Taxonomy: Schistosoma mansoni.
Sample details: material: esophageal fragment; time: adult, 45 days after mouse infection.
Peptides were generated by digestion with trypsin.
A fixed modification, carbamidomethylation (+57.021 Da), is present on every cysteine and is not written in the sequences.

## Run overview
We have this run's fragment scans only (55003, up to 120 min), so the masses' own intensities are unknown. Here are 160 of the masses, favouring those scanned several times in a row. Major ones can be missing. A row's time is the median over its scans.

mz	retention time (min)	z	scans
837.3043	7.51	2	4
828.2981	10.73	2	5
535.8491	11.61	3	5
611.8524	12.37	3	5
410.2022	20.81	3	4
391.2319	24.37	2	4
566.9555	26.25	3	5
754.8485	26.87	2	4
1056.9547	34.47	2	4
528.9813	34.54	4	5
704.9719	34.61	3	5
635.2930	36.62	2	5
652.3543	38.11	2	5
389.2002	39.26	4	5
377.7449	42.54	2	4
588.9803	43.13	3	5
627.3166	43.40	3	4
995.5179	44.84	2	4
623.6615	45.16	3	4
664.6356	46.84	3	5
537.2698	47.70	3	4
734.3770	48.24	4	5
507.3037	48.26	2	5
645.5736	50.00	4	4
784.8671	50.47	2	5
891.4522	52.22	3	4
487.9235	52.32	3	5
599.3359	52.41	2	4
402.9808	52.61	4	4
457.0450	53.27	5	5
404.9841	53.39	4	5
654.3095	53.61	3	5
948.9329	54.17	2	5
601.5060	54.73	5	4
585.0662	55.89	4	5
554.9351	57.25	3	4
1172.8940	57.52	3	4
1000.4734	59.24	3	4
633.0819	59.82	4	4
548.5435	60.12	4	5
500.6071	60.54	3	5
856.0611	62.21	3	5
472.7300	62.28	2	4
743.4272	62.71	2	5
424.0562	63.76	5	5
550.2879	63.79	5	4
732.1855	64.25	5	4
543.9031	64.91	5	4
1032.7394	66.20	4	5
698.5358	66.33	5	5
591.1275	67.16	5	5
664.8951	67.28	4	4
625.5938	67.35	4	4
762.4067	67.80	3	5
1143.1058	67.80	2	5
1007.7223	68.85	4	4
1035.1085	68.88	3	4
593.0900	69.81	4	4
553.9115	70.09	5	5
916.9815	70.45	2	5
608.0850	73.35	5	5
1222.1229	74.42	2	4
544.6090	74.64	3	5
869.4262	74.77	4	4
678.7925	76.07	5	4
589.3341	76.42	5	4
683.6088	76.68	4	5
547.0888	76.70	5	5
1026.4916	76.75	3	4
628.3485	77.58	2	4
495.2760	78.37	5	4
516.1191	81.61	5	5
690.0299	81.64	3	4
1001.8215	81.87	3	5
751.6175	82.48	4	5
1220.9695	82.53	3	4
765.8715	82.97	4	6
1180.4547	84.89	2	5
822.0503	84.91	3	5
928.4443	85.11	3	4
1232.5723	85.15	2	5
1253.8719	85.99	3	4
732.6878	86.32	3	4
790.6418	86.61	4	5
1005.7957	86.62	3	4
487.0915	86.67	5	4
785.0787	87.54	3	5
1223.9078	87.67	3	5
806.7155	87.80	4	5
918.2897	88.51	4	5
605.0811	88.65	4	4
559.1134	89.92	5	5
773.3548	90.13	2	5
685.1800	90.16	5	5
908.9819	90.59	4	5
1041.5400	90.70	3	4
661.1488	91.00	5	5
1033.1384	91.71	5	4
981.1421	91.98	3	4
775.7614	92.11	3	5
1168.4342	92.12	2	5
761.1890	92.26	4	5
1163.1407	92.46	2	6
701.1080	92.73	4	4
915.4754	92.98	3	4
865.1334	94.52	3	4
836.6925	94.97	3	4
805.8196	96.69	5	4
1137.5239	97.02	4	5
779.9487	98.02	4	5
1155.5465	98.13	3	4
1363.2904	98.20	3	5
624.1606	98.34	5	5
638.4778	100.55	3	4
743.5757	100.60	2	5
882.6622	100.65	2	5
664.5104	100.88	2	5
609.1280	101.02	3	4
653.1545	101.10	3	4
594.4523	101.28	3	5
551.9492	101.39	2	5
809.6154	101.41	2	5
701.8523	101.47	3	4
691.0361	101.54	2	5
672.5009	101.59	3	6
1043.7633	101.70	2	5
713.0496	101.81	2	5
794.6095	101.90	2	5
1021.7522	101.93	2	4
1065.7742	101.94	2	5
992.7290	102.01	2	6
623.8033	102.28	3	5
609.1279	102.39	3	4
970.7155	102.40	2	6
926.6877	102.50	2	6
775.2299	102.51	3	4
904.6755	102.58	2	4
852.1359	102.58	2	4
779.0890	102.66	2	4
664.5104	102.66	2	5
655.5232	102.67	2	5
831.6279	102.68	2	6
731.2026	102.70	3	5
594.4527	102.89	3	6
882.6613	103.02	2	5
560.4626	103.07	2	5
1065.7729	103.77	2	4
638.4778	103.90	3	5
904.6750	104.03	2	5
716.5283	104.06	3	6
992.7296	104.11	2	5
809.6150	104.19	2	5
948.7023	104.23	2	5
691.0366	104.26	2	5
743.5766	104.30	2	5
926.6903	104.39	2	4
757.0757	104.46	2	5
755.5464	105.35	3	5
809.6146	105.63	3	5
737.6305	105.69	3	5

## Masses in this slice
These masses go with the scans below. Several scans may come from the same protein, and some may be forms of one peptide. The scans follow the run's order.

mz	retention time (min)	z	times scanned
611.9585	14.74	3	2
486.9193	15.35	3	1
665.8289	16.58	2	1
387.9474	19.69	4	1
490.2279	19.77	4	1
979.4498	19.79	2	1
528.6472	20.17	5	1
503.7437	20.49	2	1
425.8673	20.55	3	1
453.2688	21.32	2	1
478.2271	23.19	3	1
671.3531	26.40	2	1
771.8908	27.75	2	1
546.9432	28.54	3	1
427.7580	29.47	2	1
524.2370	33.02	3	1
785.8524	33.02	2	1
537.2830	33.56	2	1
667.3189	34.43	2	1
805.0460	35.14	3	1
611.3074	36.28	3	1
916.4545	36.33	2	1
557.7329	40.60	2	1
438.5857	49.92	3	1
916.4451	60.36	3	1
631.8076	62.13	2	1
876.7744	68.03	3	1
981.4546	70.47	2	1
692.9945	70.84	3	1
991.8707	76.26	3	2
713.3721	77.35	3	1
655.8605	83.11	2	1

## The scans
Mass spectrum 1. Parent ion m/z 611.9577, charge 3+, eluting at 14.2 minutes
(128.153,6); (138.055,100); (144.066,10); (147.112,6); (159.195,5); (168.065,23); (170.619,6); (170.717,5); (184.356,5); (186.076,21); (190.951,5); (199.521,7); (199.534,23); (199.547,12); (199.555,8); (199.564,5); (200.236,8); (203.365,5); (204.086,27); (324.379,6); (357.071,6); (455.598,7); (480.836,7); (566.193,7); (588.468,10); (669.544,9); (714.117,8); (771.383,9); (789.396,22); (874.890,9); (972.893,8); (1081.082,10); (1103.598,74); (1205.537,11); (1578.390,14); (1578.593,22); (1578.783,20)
Peak identities: -
Assignment: not identified

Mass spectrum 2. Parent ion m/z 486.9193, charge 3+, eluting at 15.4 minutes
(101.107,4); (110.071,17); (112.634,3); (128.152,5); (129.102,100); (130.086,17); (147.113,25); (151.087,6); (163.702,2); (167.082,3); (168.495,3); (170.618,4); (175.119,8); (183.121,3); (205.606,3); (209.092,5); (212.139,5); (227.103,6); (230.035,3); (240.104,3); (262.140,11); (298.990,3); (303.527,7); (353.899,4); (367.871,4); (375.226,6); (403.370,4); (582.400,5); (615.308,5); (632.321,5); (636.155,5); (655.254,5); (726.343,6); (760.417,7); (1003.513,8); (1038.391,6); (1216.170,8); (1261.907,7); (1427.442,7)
Peak identities: 101.107 is a1 | 129.102 is y1-H2O | 130.086 is y1-NH3 | 147.113 is y1 | 212.139 is b2-H2O | 262.140 is y2 | 375.226 is y3 | 615.308 is y10^2+ | 632.321 is y5 | 726.343 is int(PENEKQ) | 760.417 is y6 | 1003.513 is y8
Assignment: KTPENEKQEIDK (prob. 99%)

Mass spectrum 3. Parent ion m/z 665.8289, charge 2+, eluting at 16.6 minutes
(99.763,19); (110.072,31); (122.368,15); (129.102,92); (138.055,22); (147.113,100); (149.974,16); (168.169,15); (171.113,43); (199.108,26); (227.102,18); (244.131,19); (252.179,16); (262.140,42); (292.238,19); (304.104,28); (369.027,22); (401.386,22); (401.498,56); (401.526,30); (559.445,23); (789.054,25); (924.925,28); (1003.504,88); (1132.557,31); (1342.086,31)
Compared with scan 2, the neutral mass is about 128.09 Da lighter. The peaks in common include scan 2's y1, y2 and y8.
Peak identities: 129.102 is y1-H2O | 147.113 is y1 | 171.113 is a2 | 199.108 is b2 | 244.131 is y2-H2O | 262.140 is y2 | 1003.504 is y8 | 1132.557 is y9
Assignment: TPENEKQEIDK (prob. 90%)

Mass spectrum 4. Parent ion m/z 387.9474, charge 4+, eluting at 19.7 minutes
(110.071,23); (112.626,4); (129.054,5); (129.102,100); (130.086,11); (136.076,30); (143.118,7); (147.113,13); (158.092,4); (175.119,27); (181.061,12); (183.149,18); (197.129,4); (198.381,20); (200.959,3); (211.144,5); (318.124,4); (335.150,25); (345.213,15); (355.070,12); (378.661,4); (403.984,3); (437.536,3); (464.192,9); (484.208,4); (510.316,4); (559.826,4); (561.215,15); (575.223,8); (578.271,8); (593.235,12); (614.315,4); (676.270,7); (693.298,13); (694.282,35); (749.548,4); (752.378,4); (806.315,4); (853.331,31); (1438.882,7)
Peak identities: 158.092 is y1-NH3 | 175.119 is y1 | 318.124 is y2-NH3 | 335.150 is y2 | 464.192 is y3 | 575.223 is y4-H2O | 593.235 is y4 | 614.315 is b5 | 676.270 is y5-H2O | 694.282 is y5
Assignment: LKDEQIKTEECR (prob. 99%)

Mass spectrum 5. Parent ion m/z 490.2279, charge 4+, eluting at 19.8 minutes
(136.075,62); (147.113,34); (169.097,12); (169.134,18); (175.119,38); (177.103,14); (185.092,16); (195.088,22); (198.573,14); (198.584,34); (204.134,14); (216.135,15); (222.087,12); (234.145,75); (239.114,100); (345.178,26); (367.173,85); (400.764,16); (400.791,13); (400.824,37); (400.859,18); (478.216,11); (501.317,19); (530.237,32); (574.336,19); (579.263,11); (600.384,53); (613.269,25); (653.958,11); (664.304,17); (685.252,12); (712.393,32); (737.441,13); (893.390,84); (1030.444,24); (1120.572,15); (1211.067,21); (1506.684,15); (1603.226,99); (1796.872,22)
Peak identities: 136.075 is immonium Y | 147.113 is y1 | 195.088 is int(HG) | 216.135 is y2-H2O | 234.145 is y2 | 239.114 is b2 | 345.178 is y3-H2O | 367.173 is b3 | 478.216 is y4 | 530.237 is b4 | 579.263 is y5 | 613.269 is b5-H2O | 893.390 is y8 | 1030.444 is y9
Assignment: THQYTTPVHGEQTDESK (prob. 99%)

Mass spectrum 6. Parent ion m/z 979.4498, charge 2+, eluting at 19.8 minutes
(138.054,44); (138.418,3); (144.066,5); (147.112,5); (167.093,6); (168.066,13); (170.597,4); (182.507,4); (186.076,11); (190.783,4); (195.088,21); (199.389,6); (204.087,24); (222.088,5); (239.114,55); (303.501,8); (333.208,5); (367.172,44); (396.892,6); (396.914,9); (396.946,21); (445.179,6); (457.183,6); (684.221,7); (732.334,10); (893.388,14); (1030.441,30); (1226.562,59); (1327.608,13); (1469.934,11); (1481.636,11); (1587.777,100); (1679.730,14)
The same neutral mass as scan 5, in a different charge state and at about the same time. Shared peaks include that scan's b2, b3, y1, y8 and y9.
Peak identities: 147.112 is y1 | 239.114 is b2 | 367.172 is b3 | 732.334 is b6 | 893.388 is y8 | 1030.441 is y9 | 1226.562 is y11 | 1327.608 is y12
Assignment: THQYTTPVHGEQTDESK (prob. 90%)

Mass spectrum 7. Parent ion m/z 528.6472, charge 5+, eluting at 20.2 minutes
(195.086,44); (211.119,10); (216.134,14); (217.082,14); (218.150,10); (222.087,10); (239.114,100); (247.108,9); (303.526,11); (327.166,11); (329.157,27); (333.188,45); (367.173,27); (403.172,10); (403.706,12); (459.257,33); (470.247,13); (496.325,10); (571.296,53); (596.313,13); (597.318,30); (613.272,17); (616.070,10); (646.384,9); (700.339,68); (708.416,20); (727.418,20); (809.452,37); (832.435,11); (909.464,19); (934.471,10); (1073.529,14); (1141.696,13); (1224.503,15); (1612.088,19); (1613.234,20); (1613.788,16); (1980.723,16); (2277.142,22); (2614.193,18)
Peak identities: 211.119 is a2 | 239.114 is b2 | 333.188 is y3 | 367.173 is b3 | 470.247 is y4 | 571.296 is y5 | 613.272 is b5-H2O | 700.339 is y6
Assignment: THQYTTPVHGEQTDESKETHASR (prob. 90%)

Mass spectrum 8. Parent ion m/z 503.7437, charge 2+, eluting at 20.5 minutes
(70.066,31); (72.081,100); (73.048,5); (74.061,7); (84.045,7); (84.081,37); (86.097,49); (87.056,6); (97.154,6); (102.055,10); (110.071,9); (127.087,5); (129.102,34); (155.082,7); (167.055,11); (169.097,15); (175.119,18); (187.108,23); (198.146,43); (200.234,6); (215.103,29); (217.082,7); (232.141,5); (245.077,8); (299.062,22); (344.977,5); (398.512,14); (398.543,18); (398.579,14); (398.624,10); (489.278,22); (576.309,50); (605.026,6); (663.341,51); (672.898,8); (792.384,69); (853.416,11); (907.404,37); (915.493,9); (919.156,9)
Peak identities: 72.081 is immonium V | 84.045 is immonium E-H2O | 86.097 is immonium L/I | 102.055 is immonium E | 175.119 is y1 | 187.108 is a2 | 215.103 is b2 | 217.082 is int(ES) | 232.141 is y2 | 245.077 is int(DE) | 489.278 is y5 | 576.309 is y6 | 663.341 is y7 | 792.384 is y8 | 907.404 is y9
Assignment: VDESSGSIGR (prob. 99%)

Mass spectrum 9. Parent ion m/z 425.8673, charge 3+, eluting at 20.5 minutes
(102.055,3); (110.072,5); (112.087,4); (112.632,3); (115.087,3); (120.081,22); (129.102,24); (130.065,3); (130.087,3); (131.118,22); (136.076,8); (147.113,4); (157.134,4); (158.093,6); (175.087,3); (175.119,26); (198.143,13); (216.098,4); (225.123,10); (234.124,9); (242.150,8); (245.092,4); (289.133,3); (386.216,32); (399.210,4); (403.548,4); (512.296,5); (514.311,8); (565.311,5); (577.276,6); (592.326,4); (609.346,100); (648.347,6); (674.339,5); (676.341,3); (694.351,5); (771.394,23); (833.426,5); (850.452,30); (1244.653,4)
Peak identities: 102.055 is immonium E | 112.087 is immonium R-NH3 | 120.081 is immonium F | 158.093 is y1-NH3 | 175.119 is y1 | 234.124 is a2 | 245.092 is b2-NH3 | 386.216 is y3 | 514.311 is y4 | 674.339 is y5 | 771.394 is y6
Assignment: NFNEPCKPNR (prob. 99%)

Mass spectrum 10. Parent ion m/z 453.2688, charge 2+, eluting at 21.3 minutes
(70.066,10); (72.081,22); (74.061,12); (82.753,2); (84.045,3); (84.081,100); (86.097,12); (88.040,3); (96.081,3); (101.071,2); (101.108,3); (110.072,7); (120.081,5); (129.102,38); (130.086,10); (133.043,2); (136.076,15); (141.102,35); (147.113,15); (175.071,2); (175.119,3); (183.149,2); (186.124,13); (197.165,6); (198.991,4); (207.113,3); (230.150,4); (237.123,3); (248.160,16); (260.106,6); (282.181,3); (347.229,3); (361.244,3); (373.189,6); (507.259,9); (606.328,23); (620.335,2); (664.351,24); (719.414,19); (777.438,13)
Peak identities: 74.061 is immonium T | 84.045 is immonium E-H2O | 84.081 is immonium K-NH3 | 86.097 is immonium L/I | 101.108 is a1 | 129.102 is y1-H2O | 130.086 is y1-NH3 | 147.113 is y1 | 230.150 is y2-H2O | 248.160 is y2 | 361.244 is y3 | 664.351 is y6 | 777.438 is y7
Assignment: KLSSELTK (prob. 99%)

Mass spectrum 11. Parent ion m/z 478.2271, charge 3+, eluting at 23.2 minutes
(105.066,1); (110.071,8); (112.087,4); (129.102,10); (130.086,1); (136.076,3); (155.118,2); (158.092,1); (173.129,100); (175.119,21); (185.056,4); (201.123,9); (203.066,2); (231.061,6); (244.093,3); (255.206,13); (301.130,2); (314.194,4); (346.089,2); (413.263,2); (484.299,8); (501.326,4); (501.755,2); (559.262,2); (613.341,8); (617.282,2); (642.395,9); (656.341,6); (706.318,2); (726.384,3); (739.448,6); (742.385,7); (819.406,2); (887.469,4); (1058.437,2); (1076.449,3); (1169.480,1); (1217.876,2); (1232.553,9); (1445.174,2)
Peak identities: 112.087 is immonium R-NH3 | 158.092 is y1-NH3 | 173.129 is a2 | 175.119 is y1 | 201.123 is b2 | 203.066 is int(DD-CO) | 231.061 is int(DD) | 244.093 is int(DQ) | 314.194 is y2-NH3 | 346.089 is int(DDD) | 413.263 is y3-NH3 | 484.299 is y4-NH3 | 501.326 is y4 | 501.755 is y8^2+ | 559.262 is y9^2+ | 613.341 is y5-NH3 | 742.385 is y6-NH3 | 887.469 is y7 | 1232.553 is y10
Assignment: SIDDDQEEAVRR (prob. 99%)

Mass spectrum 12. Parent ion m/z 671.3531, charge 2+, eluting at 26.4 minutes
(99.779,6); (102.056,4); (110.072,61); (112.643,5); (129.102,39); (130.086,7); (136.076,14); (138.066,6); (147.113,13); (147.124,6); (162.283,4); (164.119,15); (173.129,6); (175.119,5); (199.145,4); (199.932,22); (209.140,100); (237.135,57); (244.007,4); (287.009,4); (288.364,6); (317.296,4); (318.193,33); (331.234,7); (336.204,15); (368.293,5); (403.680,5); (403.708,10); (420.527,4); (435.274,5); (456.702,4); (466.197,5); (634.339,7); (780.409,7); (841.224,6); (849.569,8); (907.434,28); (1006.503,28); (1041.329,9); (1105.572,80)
Peak identities: 102.056 is immonium E | 110.072 is immonium H | 129.102 is y1-H2O | 130.086 is y1-NH3 | 147.113 is y1 | 199.145 is int(VV) | 209.140 is a2 | 237.135 is b2 | 318.193 is b3-H2O | 331.234 is y3 | 336.204 is b3 | 435.274 is b4 | 634.339 is y6 | 907.434 is y9 | 1006.503 is y10 | 1105.572 is y11
Assignment: HVVVGSESSEALK (prob. 99%)

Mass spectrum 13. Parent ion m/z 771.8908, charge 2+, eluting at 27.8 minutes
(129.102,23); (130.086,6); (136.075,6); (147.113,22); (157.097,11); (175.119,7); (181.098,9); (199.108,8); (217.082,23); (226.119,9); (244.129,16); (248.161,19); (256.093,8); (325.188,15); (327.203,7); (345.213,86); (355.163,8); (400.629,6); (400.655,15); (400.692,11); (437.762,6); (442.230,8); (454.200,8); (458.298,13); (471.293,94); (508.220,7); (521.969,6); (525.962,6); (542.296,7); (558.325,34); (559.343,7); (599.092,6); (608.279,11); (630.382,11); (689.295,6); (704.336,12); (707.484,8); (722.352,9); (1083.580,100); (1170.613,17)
Peak identities: 129.102 is a2 | 130.086 is y1-NH3 | 147.113 is y1 | 157.097 is b2 | 181.098 is int(PT-H2O) | 199.108 is int(PT) | 217.082 is int(SE) | 226.119 is b3-H2O | 244.129 is b3 | 248.161 is y2 | 327.203 is y3-H2O | 345.213 is y3 | 355.163 is b4-H2O | 458.298 is y4 | 542.296 is y10^2+ | 559.343 is y5 | 630.382 is y6 | 722.352 is y14^2+ | 1083.580 is y10 | 1170.613 is y11
Assignment: VGSESPNNQATLPTK (prob. 99%)

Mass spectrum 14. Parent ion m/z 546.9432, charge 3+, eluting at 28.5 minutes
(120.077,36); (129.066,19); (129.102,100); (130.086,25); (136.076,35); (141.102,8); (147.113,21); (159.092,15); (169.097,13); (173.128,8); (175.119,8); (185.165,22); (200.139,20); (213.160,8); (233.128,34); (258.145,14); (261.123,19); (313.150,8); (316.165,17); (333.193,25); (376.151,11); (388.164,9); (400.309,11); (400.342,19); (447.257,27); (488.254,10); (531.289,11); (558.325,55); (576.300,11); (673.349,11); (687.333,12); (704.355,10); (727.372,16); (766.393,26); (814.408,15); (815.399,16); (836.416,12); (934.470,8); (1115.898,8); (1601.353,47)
Peak identities: 129.102 is y1-H2O | 130.086 is y1-NH3 | 136.076 is immonium Y | 147.113 is y1 | 200.139 is b2 | 258.145 is y2-NH3 | 316.165 is int(PAF) | 447.257 is y4 | 531.289 is b5 | 576.300 is y5 | 687.333 is y6-NH3 | 704.355 is y6 | 814.408 is y7-H2O | 815.399 is y7-NH3
Assignment: AKYPAFEQQETAQK (prob. 90%)

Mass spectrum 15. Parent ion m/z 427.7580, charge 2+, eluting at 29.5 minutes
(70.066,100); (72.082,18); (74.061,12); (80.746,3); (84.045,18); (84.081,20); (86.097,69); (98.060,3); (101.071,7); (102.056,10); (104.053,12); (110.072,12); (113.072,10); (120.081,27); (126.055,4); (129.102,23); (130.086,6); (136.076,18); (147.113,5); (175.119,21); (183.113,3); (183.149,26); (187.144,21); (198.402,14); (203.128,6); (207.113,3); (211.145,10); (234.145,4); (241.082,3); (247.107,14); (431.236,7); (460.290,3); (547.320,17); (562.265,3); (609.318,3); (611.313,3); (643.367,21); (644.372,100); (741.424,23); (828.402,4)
Peak identities: 70.066 is immonium P | 74.061 is immonium T | 86.097 is immonium L/I | 175.119 is y1 | 183.149 is a2 | 211.145 is b2 | 460.290 is y4 | 547.320 is y5 | 644.372 is y6 | 741.424 is y7
Assignment: LPPSATLR (prob. 99%)

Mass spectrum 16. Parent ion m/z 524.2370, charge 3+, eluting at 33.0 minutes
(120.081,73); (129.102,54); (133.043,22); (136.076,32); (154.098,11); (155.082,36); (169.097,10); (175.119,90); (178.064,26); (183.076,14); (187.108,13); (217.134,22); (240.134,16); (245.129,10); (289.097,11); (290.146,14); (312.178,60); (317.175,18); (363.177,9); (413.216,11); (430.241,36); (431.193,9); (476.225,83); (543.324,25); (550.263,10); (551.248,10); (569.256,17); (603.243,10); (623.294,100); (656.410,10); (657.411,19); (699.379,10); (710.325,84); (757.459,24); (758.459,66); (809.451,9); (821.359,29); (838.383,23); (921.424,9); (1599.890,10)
Peak identities: 120.081 is immonium F | 175.119 is y1 | 183.076 is b2-NH3 | 290.146 is y2 | 431.193 is b7^2+ | 476.225 is y3 | 569.256 is b5-NH3 | 623.294 is y4 | 710.325 is y5 | 821.359 is y6-NH3 | 838.383 is y6 | 921.424 is y7-CH4SO
Assignment: QAEKEM(+15.99)QSFWDR (prob. 99%)

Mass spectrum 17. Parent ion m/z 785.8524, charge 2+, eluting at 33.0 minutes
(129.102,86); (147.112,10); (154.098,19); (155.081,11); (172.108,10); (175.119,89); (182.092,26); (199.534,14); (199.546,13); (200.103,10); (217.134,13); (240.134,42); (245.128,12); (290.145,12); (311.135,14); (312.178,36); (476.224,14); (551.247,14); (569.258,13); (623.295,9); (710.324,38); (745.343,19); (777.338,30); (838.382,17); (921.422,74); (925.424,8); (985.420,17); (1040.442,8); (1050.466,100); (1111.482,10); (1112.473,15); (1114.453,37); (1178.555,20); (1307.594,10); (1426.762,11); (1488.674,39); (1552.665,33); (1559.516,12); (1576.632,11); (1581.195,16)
The same neutral mass as scan 16, in a different charge state and at about the same time. Shared peaks include that scan's y1, y2, y3, y4, y5 and y6.
Peak identities: 172.108 is a2 | 175.119 is y1 | 182.092 is b2-H2O | 200.103 is b2 | 290.145 is y2 | 311.135 is b3-H2O | 476.224 is y3 | 569.258 is b5-NH3 | 623.295 is y4 | 710.324 is y5 | 777.338 is prec-NH3^2+ | 838.382 is y6 | 921.422 is y7-CH4SO | 985.420 is y7 | 1050.466 is y8-CH4SO | 1114.453 is y8 | 1178.555 is y9-CH4SO | 1307.594 is y10-CH4SO
Assignment: QAEKEM(+15.99)QSFWDR (prob. 99%)

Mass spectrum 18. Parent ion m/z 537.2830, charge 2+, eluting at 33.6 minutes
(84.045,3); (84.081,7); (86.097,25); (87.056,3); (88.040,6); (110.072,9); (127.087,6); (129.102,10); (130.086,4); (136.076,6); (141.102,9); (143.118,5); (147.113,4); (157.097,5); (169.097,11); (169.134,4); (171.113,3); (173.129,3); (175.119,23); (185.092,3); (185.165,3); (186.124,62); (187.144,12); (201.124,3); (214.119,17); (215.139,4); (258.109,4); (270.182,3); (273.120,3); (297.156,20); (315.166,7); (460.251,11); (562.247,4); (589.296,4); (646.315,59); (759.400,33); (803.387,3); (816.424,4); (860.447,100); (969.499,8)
Peak identities: 84.045 is immonium E-H2O | 86.097 is immonium L/I | 87.056 is a1 | 88.040 is immonium D | 143.118 is int(IG-CO) | 171.113 is int(IG) | 173.129 is int(VT-CO) | 175.119 is y1 | 186.124 is a2 | 187.144 is int(TI-CO) | 201.124 is int(VT) | 214.119 is b2 | 215.139 is int(TI) | 258.109 is int(GEA) | 273.120 is y2-NH3 | 297.156 is b3-H2O | 315.166 is b3 | 460.251 is y4 | 589.296 is y5 | 646.315 is y6 | 759.400 is y7 | 860.447 is y8
Assignment: NVTIGEAVDR (prob. 99%)

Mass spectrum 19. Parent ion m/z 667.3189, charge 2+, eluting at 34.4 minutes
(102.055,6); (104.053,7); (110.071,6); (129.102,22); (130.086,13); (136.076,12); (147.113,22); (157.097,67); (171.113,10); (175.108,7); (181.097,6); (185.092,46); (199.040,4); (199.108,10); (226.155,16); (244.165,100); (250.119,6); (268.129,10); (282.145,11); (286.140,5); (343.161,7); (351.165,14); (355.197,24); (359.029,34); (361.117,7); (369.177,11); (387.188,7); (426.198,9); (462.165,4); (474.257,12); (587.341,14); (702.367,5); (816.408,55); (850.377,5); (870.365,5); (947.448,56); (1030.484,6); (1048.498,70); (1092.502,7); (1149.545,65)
Peak identities: 102.055 is immonium E | 104.053 is immonium M | 129.102 is y1-H2O | 130.086 is y1-NH3 | 147.113 is y1 | 157.097 is a2 | 171.113 is int(PT-CO) | 181.097 is int(PT-H2O) | 185.092 is b2 | 199.108 is int(PT) | 226.155 is y2-H2O | 244.165 is y2 | 268.129 is b3-H2O | 286.140 is b3 | 343.161 is int(NDL) | 355.197 is y3-H2O | 361.117 is int(MND) | 369.177 is b4-H2O | 387.188 is b4 | 462.165 is int(TMND) | 474.257 is y4 | 587.341 is y5 | 702.367 is y6 | 816.408 is y7 | 947.448 is y8 | 1030.484 is y9-H2O | 1048.498 is y9 | 1149.545 is y10
Assignment: SPTTMNDLTEPK (prob. 99%)

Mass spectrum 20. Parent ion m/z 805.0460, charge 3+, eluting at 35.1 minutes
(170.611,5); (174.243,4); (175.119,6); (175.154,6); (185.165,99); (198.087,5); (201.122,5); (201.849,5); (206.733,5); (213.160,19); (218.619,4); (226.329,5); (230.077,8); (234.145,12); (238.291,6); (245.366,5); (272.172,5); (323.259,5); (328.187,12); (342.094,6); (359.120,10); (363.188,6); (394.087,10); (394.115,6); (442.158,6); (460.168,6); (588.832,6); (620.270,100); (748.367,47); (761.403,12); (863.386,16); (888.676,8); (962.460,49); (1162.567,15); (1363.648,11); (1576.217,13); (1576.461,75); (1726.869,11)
Peak identities: 185.165 is a2 | 201.122 is int(SI) | 213.160 is b2 | 230.077 is int(DN) | 234.145 is y2 | 328.187 is b3 | 359.120 is int(DNE) | 363.188 is y3 | 460.168 is int(DNET) | 620.270 is y5 | 748.367 is y6 | 863.386 is y7 | 962.460 is y8 | 1162.567 is y10 | 1363.648 is y12
Assignment: LVDNETYTNSNSIVDKPCESK (prob. 99%)

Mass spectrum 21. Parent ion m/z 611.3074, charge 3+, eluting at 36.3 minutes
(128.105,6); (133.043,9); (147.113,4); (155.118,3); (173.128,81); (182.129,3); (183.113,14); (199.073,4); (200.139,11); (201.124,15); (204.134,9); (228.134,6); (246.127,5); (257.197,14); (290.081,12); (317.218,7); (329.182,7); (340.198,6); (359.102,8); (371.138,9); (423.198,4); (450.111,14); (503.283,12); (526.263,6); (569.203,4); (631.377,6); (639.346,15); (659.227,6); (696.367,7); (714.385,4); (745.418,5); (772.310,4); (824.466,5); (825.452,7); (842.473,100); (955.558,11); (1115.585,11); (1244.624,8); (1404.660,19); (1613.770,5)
Peak identities: 133.043 is immonium C(cam) | 147.113 is y1 | 173.128 is a2 | 183.113 is b2-H2O | 200.139 is int(VQ-CO) | 201.124 is b2 | 204.134 is y2 | 228.134 is int(VQ) | 290.081 is int(CE) | 317.218 is y3 | 329.182 is b3 | 340.198 is int(PNK) | 450.111 is int(CEC) | 503.283 is y5 | 526.263 is int(PNKGE) | 631.377 is y6 | 639.346 is int(PNKGEL) | 745.418 is y7 | 824.466 is y8-H2O | 825.452 is y8-NH3 | 842.473 is y8 | 955.558 is y9 | 1115.585 is y10 | 1244.624 is y11 | 1404.660 is y12 | 1613.770 is y14-H2O
Assignment: TVQVCECIPNKGELGK (prob. 99%)

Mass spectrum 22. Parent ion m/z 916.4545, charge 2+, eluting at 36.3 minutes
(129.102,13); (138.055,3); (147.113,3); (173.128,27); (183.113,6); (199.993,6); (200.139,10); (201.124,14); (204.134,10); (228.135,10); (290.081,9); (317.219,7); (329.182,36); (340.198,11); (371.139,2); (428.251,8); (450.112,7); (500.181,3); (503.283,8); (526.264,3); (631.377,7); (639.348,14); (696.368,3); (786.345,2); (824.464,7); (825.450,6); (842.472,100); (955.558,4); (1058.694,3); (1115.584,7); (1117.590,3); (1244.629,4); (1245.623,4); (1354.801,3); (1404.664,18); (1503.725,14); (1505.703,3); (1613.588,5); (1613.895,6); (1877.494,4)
The same neutral mass as scan 21, at another charge and at about the same time. Shared peaks include scan 21's y3, y5, y6, y8, y9, y10, y11 and y12.
Peak identities: 129.102 is y1-H2O | 147.113 is y1 | 173.128 is a2 | 183.113 is b2-H2O | 200.139 is int(VQ-CO) | 201.124 is b2 | 204.134 is y2 | 228.135 is int(VQ) | 290.081 is int(CE) | 317.219 is y3 | 329.182 is b3 | 340.198 is int(PNK) | 428.251 is b4 | 450.112 is int(CEC) | 503.283 is y5 | 526.264 is int(PNKGE) | 631.377 is y6 | 639.348 is int(PNKGEL) | 824.464 is y8-H2O | 825.450 is y8-NH3 | 842.472 is y8 | 955.558 is y9 | 1115.584 is y10 | 1244.629 is y11 | 1245.623 is y11 isotope | 1404.664 is y12 | 1503.725 is y13
Assignment: TVQVCECIPNKGELGK (prob. 99%)

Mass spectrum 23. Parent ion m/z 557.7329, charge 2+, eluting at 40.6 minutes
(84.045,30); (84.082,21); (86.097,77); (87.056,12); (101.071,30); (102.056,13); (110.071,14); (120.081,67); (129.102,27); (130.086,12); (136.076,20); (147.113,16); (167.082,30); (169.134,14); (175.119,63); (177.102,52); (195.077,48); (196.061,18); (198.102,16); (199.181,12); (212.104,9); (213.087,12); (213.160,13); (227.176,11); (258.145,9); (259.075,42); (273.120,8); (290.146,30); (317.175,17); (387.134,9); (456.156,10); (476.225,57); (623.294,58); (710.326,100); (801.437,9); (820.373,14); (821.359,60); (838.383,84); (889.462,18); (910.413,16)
Compared with scan 16, the neutral mass is about 456.24 Da lighter. The peaks in common include scan 16's y1, y2, y3, y4, y5 and y6.
Peak identities: 84.045 is immonium E-H2O | 101.071 is immonium Q | 102.056 is a1 | 120.081 is immonium F | 175.119 is y1 | 213.087 is b2-CH4SO | 259.075 is b2-H2O | 273.120 is y2-NH3 | 290.146 is y2 | 387.134 is b3-H2O | 476.225 is y3 | 623.294 is y4 | 710.326 is y5 | 820.373 is y6-H2O | 821.359 is y6-NH3 | 838.383 is y6
Assignment: EM(+15.99)QSFWDR (prob. 99%)

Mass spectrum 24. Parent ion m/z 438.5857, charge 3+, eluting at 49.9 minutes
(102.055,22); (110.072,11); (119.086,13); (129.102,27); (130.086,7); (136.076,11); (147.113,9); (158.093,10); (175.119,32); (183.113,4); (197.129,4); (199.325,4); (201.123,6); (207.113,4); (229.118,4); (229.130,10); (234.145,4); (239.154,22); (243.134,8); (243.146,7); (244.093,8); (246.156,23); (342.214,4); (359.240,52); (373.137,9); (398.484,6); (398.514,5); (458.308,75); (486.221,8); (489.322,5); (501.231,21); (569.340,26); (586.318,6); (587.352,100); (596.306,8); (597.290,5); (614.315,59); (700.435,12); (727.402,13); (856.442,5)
Peak identities: 102.055 is immonium E | 158.093 is y1-NH3 | 175.119 is y1 | 201.123 is int(EV-CO) | 229.118 is int(EV) | 229.130 is y2-NH3 | 243.134 is int(EL) | 243.146 is b2 | 244.093 is int(NE) | 246.156 is y2 | 342.214 is y3-NH3 | 359.240 is y3 | 373.137 is int(NEE) | 458.308 is y4 | 486.221 is int(NEEL) | 501.231 is b4 | 569.340 is y5-H2O | 586.318 is a5 | 587.352 is y5 | 596.306 is b5-H2O | 597.290 is b5-NH3 | 614.315 is b5 | 700.435 is y6 | 727.402 is b6 | 856.442 is b7
Assignment: KNEELLEVLAR (prob. 99%)

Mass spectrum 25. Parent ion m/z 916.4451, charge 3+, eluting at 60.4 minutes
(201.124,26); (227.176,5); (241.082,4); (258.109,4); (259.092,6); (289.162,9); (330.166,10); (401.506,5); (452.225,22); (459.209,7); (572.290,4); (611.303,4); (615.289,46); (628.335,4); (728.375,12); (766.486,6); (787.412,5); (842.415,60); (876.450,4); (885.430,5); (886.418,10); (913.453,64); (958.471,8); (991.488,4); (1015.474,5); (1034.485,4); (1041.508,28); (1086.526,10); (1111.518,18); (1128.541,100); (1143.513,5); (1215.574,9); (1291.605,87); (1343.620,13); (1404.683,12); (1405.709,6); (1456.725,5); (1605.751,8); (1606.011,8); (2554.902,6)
Peak identities: 201.124 is b2 | 241.082 is int(EE-H2O) | 258.109 is int(EQ) | 259.092 is int(EE) | 289.162 is y2 | 330.166 is b3 | 452.225 is y3 | 459.209 is b4 | 572.290 is b5 | 615.289 is y4 | 728.375 is y5 | 842.415 is y6 | 886.418 is y14-H2O^2+ | 913.453 is y7 | 958.471 is b8 | 1015.474 is y16-H2O^2+ | 1041.508 is y8 | 1086.526 is b9 | 1111.518 is y9-NH3 | 1128.541 is y9 | 1215.574 is b10 | 1291.605 is y10 | 1343.620 is b11 | 1404.683 is y11 | 1456.725 is b12
Assignment: SIEELKEEQEQLYSQANLYYNR (prob. 99%)

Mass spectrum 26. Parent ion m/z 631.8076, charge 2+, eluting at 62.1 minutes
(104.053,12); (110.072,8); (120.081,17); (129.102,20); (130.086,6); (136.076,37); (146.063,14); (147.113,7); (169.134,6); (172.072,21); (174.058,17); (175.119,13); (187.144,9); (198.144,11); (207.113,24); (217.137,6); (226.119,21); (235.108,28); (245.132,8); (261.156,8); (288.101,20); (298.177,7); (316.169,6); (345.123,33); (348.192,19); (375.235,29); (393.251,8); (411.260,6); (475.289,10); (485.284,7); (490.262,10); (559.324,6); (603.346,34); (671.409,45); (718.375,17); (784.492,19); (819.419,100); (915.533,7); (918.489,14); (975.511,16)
Peak identities: 104.053 is immonium M | 146.063 is a1 | 172.072 is int(NG) | 174.058 is b1 | 175.119 is y1 | 288.101 is b2 | 345.123 is b3 | 375.235 is y3 | 490.262 is y4 | 603.346 is y5 | 718.375 is y6 | 819.419 is y7 | 918.489 is y8 | 975.511 is y9
Assignment: (+42.01)-MNGVTDIDSLR (prob. 99%)
Another precursor seems to contribute: YALMLPVTLNK, charge 2, m/z 631.86; its peaks: 147.113 is y1 | 235.108 is b2 | 261.156 is y2 | 348.192 is b3 | 475.289 is y4 | 671.409 is y6 | 784.492 is y7 | 915.533 is y8

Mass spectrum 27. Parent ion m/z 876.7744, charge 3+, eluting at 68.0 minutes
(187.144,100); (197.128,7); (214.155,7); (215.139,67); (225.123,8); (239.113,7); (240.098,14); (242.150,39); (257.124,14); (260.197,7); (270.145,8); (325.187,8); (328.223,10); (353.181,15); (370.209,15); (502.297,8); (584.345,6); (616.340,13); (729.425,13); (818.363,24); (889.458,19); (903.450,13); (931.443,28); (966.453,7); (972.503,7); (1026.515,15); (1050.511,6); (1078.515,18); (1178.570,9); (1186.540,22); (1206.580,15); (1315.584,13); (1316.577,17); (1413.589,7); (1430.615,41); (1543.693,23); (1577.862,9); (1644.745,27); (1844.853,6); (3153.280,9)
Peak identities: 187.144 is a2 | 197.128 is b2-H2O | 214.155 is int(IQ-CO) | 215.139 is b2 | 242.150 is int(IQ) | 257.124 is int(QQ) | 260.197 is y2 | 328.223 is b3 | 370.209 is int(IQQ) | 502.297 is y4 | 584.345 is b5 | 616.340 is y5 | 729.425 is y6 | 889.458 is y7 | 966.453 is y16^2+ | 1026.515 is y8 | 1078.515 is y18-NH3^2+ | 1186.540 is y9 | 1315.584 is y10 | 1316.577 is y10 isotope | 1413.589 is y11-NH3 | 1430.615 is y11 | 1543.693 is y12 | 1644.745 is y13 | 1844.853 is y15
Assignment: TIIQQLSSLTLDECHCLNNQLK (prob. 99%)

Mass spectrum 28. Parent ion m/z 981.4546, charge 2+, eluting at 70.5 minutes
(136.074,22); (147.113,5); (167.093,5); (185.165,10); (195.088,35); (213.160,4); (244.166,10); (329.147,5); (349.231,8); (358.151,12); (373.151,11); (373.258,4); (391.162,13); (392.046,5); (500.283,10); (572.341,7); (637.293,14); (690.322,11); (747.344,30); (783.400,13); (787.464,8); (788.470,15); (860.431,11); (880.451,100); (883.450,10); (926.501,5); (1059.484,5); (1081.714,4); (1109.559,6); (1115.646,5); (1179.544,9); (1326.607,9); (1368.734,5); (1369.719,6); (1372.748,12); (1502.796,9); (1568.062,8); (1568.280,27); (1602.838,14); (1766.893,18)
Peak identities: 147.113 is y1 | 373.151 is b3-H2O | 391.162 is b3 | 690.322 is y6 | 747.344 is y7 | 860.431 is y8 | 1179.544 is y11 | 1326.607 is y12
Assignment: EFNLMFSTMIGPTGQCK selected as M+1 (prob. 90%)

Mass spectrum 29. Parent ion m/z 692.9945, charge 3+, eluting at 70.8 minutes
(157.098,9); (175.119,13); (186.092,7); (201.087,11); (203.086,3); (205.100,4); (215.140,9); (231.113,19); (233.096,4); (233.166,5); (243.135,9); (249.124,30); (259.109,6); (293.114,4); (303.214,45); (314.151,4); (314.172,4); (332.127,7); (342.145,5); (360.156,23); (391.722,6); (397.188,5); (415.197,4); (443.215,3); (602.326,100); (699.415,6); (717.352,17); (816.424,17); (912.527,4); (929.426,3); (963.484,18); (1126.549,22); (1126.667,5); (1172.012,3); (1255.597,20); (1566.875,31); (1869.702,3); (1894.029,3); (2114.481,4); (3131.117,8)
Peak identities: 175.119 is y1 | 201.087 is int(AE) | 203.086 is int(MA) | 205.100 is int(TM-CO) | 215.140 is int(EI-CO) | 233.096 is int(TM) | 243.135 is int(EI) | 249.124 is a2 | 259.109 is b2-H2O | 293.114 is int(EY) | 303.214 is y2 | 314.172 is int(AEI) | 332.127 is int(MAE) | 360.156 is b3-H2O | 443.215 is int(AEIE) | 602.326 is y5 | 717.352 is y6 | 816.424 is y7 | 963.484 is y8 | 1126.549 is y9 | 1255.597 is y10
Assignment: EFTMAEIEYFVDPSDKR (prob. 99%)

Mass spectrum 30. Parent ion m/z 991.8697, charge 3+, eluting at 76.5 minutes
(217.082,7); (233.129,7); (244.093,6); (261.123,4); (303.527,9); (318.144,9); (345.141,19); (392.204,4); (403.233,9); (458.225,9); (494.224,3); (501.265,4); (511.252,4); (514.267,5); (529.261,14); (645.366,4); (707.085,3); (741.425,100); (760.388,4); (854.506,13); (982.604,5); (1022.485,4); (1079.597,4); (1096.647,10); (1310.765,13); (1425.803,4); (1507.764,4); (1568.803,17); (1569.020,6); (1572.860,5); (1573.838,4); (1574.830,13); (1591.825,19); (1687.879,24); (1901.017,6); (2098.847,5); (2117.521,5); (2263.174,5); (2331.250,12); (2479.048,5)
Peak identities: 217.082 is b2 | 233.129 is int(PY-CO) | 244.093 is int(DQ) | 261.123 is int(PY) | 318.144 is int(PYG) | 345.141 is b3 | 458.225 is b4 | 501.265 is a5 | 511.252 is b5-H2O | 529.261 is b5 | 741.425 is y7 | 854.506 is y8 | 982.604 is y9 | 1096.647 is y10 | 1310.765 is y12 | 1425.803 is y13 | 1572.860 is y14
Assignment: TDQIAIPYGITIDFDTLNKLPPSATLR (prob. 90%)

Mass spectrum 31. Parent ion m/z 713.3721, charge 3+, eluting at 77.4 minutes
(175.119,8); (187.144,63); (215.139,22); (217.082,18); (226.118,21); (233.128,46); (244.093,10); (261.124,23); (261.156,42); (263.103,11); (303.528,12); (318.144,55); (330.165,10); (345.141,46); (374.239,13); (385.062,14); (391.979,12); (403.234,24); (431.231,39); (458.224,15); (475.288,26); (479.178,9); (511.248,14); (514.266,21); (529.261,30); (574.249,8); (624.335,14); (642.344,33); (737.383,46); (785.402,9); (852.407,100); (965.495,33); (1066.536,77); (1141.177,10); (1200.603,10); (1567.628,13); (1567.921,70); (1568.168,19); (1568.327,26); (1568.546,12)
Relative to scan 30, the neutral mass is about 835.49 Da lighter. The peaks in common include that scan's b2, b3, b4 and b5. Moved by the same mass: scan 30's y10 to 261.156 (y2 here), y14 to 737.383 (y6 here).
Peak identities: 187.144 is int(IT-CO) | 215.139 is int(IT) | 217.082 is b2 | 233.128 is int(PY-CO) | 244.093 is int(DQ) | 261.124 is int(PY) | 261.156 is y2 | 263.103 is int(DF) | 318.144 is int(PYG) | 330.165 is int(TID) | 345.141 is b3 | 374.239 is y3 | 431.231 is int(IPYG) | 458.224 is b4 | 475.288 is y4 | 479.178 is int(DFDT) | 511.248 is b5-H2O | 529.261 is b5 | 624.335 is b6-H2O | 642.344 is b6 | 737.383 is y6 | 852.407 is y7 | 965.495 is y8 | 1066.536 is y9
Assignment: TDQIAIPYGITIDFDTLNK (prob. 99%)

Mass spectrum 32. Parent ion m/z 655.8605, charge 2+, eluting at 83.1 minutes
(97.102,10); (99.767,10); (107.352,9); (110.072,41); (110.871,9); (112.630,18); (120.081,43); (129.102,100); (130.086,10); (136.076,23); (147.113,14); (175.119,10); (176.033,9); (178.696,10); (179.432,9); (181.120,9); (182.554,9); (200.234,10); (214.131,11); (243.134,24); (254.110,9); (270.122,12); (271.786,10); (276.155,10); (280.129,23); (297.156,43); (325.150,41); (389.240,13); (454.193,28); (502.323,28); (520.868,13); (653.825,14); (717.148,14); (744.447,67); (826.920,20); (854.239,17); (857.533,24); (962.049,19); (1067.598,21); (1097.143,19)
Peak identities: 129.102 is y1-H2O | 130.086 is y1-NH3 | 147.113 is y1 | 276.155 is y2 | 297.156 is a3 | 325.150 is b3 | 389.240 is y3 | 454.193 is b4 | 502.323 is y4 | 744.447 is y6 | 857.533 is y7
Assignment: (-17.03)-QNVEILELLEK (prob. 90%)

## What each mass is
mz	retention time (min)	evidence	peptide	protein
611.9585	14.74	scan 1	unknown	-
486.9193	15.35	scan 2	KTPENEKQEIDK	Glycine--tRNA ligase (A0A3Q0KEV1)
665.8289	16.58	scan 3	TPENEKQEIDK	Glycine--tRNA ligase (A0A3Q0KEV1)
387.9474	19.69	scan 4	LKDEQIKTEECR	Transport and Golgi organization protein 1 (A0A3Q0KDP6)
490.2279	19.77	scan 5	THQYTTPVHGEQTDESK	Glycine--tRNA ligase (A0A3Q0KEV1)
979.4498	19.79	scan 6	THQYTTPVHGEQTDESK	Glycine--tRNA ligase (A0A3Q0KEV1)
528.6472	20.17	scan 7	THQYTTPVHGEQTDESKETHASR	Glycine--tRNA ligase (A0A3Q0KEV1)
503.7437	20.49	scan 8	VDESSGSIGR	Glycine--tRNA ligase (A0A3Q0KEV1)
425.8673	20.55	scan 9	NFNEPCKPNR	Wiskott-Aldrich syndrome protein family member (A0A5K4F7G3)
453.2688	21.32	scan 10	KLSSELTK	Glycine--tRNA ligase (A0A3Q0KEV1)
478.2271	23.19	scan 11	SIDDDQEEAVRR	Putative dual-specificity phosphatase (G4VR73)
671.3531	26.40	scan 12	HVVVGSESSEALK	Transport and Golgi organization protein 1 (A0A3Q0KDP6)
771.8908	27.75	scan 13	VGSESPNNQATLPTK	Wiskott-Aldrich syndrome protein family member (A0A5K4F7G3)
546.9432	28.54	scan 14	AKYPAFEQQETAQK	Glycine--tRNA ligase (A0A3Q0KEV1)
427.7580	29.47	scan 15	LPPSATLR	Glycine--tRNA ligase (A0A3Q0KEV1)
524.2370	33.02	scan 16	QAEKEM(+15.99)QSFWDR	Uncharacterized protein (O17462)
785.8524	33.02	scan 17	QAEKEM(+15.99)QSFWDR	Uncharacterized protein (O17462)
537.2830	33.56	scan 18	NVTIGEAVDR	Glycine--tRNA ligase (A0A3Q0KEV1)
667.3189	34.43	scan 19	SPTTMNDLTEPK	Glycine--tRNA ligase (A0A3Q0KEV1)
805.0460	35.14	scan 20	LVDNETYTNSNSIVDKPCESK	Ubiquitin-specific peptidase 9X (C19 family) (A0A3Q0KQ99)
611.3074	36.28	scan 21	TVQVCECIPNKGELGK	Glycine--tRNA ligase (A0A3Q0KEV1)
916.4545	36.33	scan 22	TVQVCECIPNKGELGK	Glycine--tRNA ligase (A0A3Q0KEV1)
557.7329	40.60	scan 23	EM(+15.99)QSFWDR	Uncharacterized protein (O17462)
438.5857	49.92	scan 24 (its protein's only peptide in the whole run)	KNEELLEVLAR	LYR motif-containing protein 4 (A0A5K4EFC2) (rests on one peptide)
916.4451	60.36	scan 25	SIEELKEEQEQLYSQANLYYNR	Transport and Golgi organization protein 1 (A0A3Q0KDP6)
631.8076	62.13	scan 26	(+42.01)-MNGVTDIDSLR	Glycine--tRNA ligase (A0A3Q0KEV1)
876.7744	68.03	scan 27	TIIQQLSSLTLDECHCLNNQLK	Glycine--tRNA ligase (A0A3Q0KEV1)
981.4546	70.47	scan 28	EFNLMFSTMIGPTGQCK selected as M+1	Glycine--tRNA ligase (A0A3Q0KEV1)
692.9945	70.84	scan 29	EFTMAEIEYFVDPSDKR	Glycine--tRNA ligase (A0A3Q0KEV1)
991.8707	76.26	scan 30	TDQIAIPYGITIDFDTLNKLPPSATLR	Glycine--tRNA ligase (A0A3Q0KEV1)
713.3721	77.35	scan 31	TDQIAIPYGITIDFDTLNK	Glycine--tRNA ligase (A0A3Q0KEV1)
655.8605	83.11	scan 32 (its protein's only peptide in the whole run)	(-17.03)-QNVEILELLEK	Sr-related ctd associated factor (A0A5K4E969) (rests on one peptide)

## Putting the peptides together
- Scans 2, 3, 5, 6, 7, 8, 10, 14, 15, 18, 19, 21, 22, 26, 27, 28, 29, 30 and 31: 17 peptides of Glycine--tRNA ligase (A0A3Q0KEV1). These scans cover residues 1-11, 173-184, 208-236, 288-304, 332-341, 434-449, 457-478, 576-583, 590-599, 604-630, 664-677 and 716-738 of its 1278 residues.
- Scans 4, 12 and 25: 3 peptides of Transport and Golgi organization protein 1 (A0A3Q0KDP6). These scans cover residues 969-990, 1117-1128 and 1192-1204 of its 1424 residues.
- Scans 9 and 13: 2 peptides of Wiskott-Aldrich syndrome protein family member (A0A5K4F7G3). These scans cover residues 428-437 and 491-505 of its 598 residues.
- Scans 16, 17 and 23: 2 peptides of Uncharacterized protein (O17462). These scans cover residues 60-71 of its 198 residues.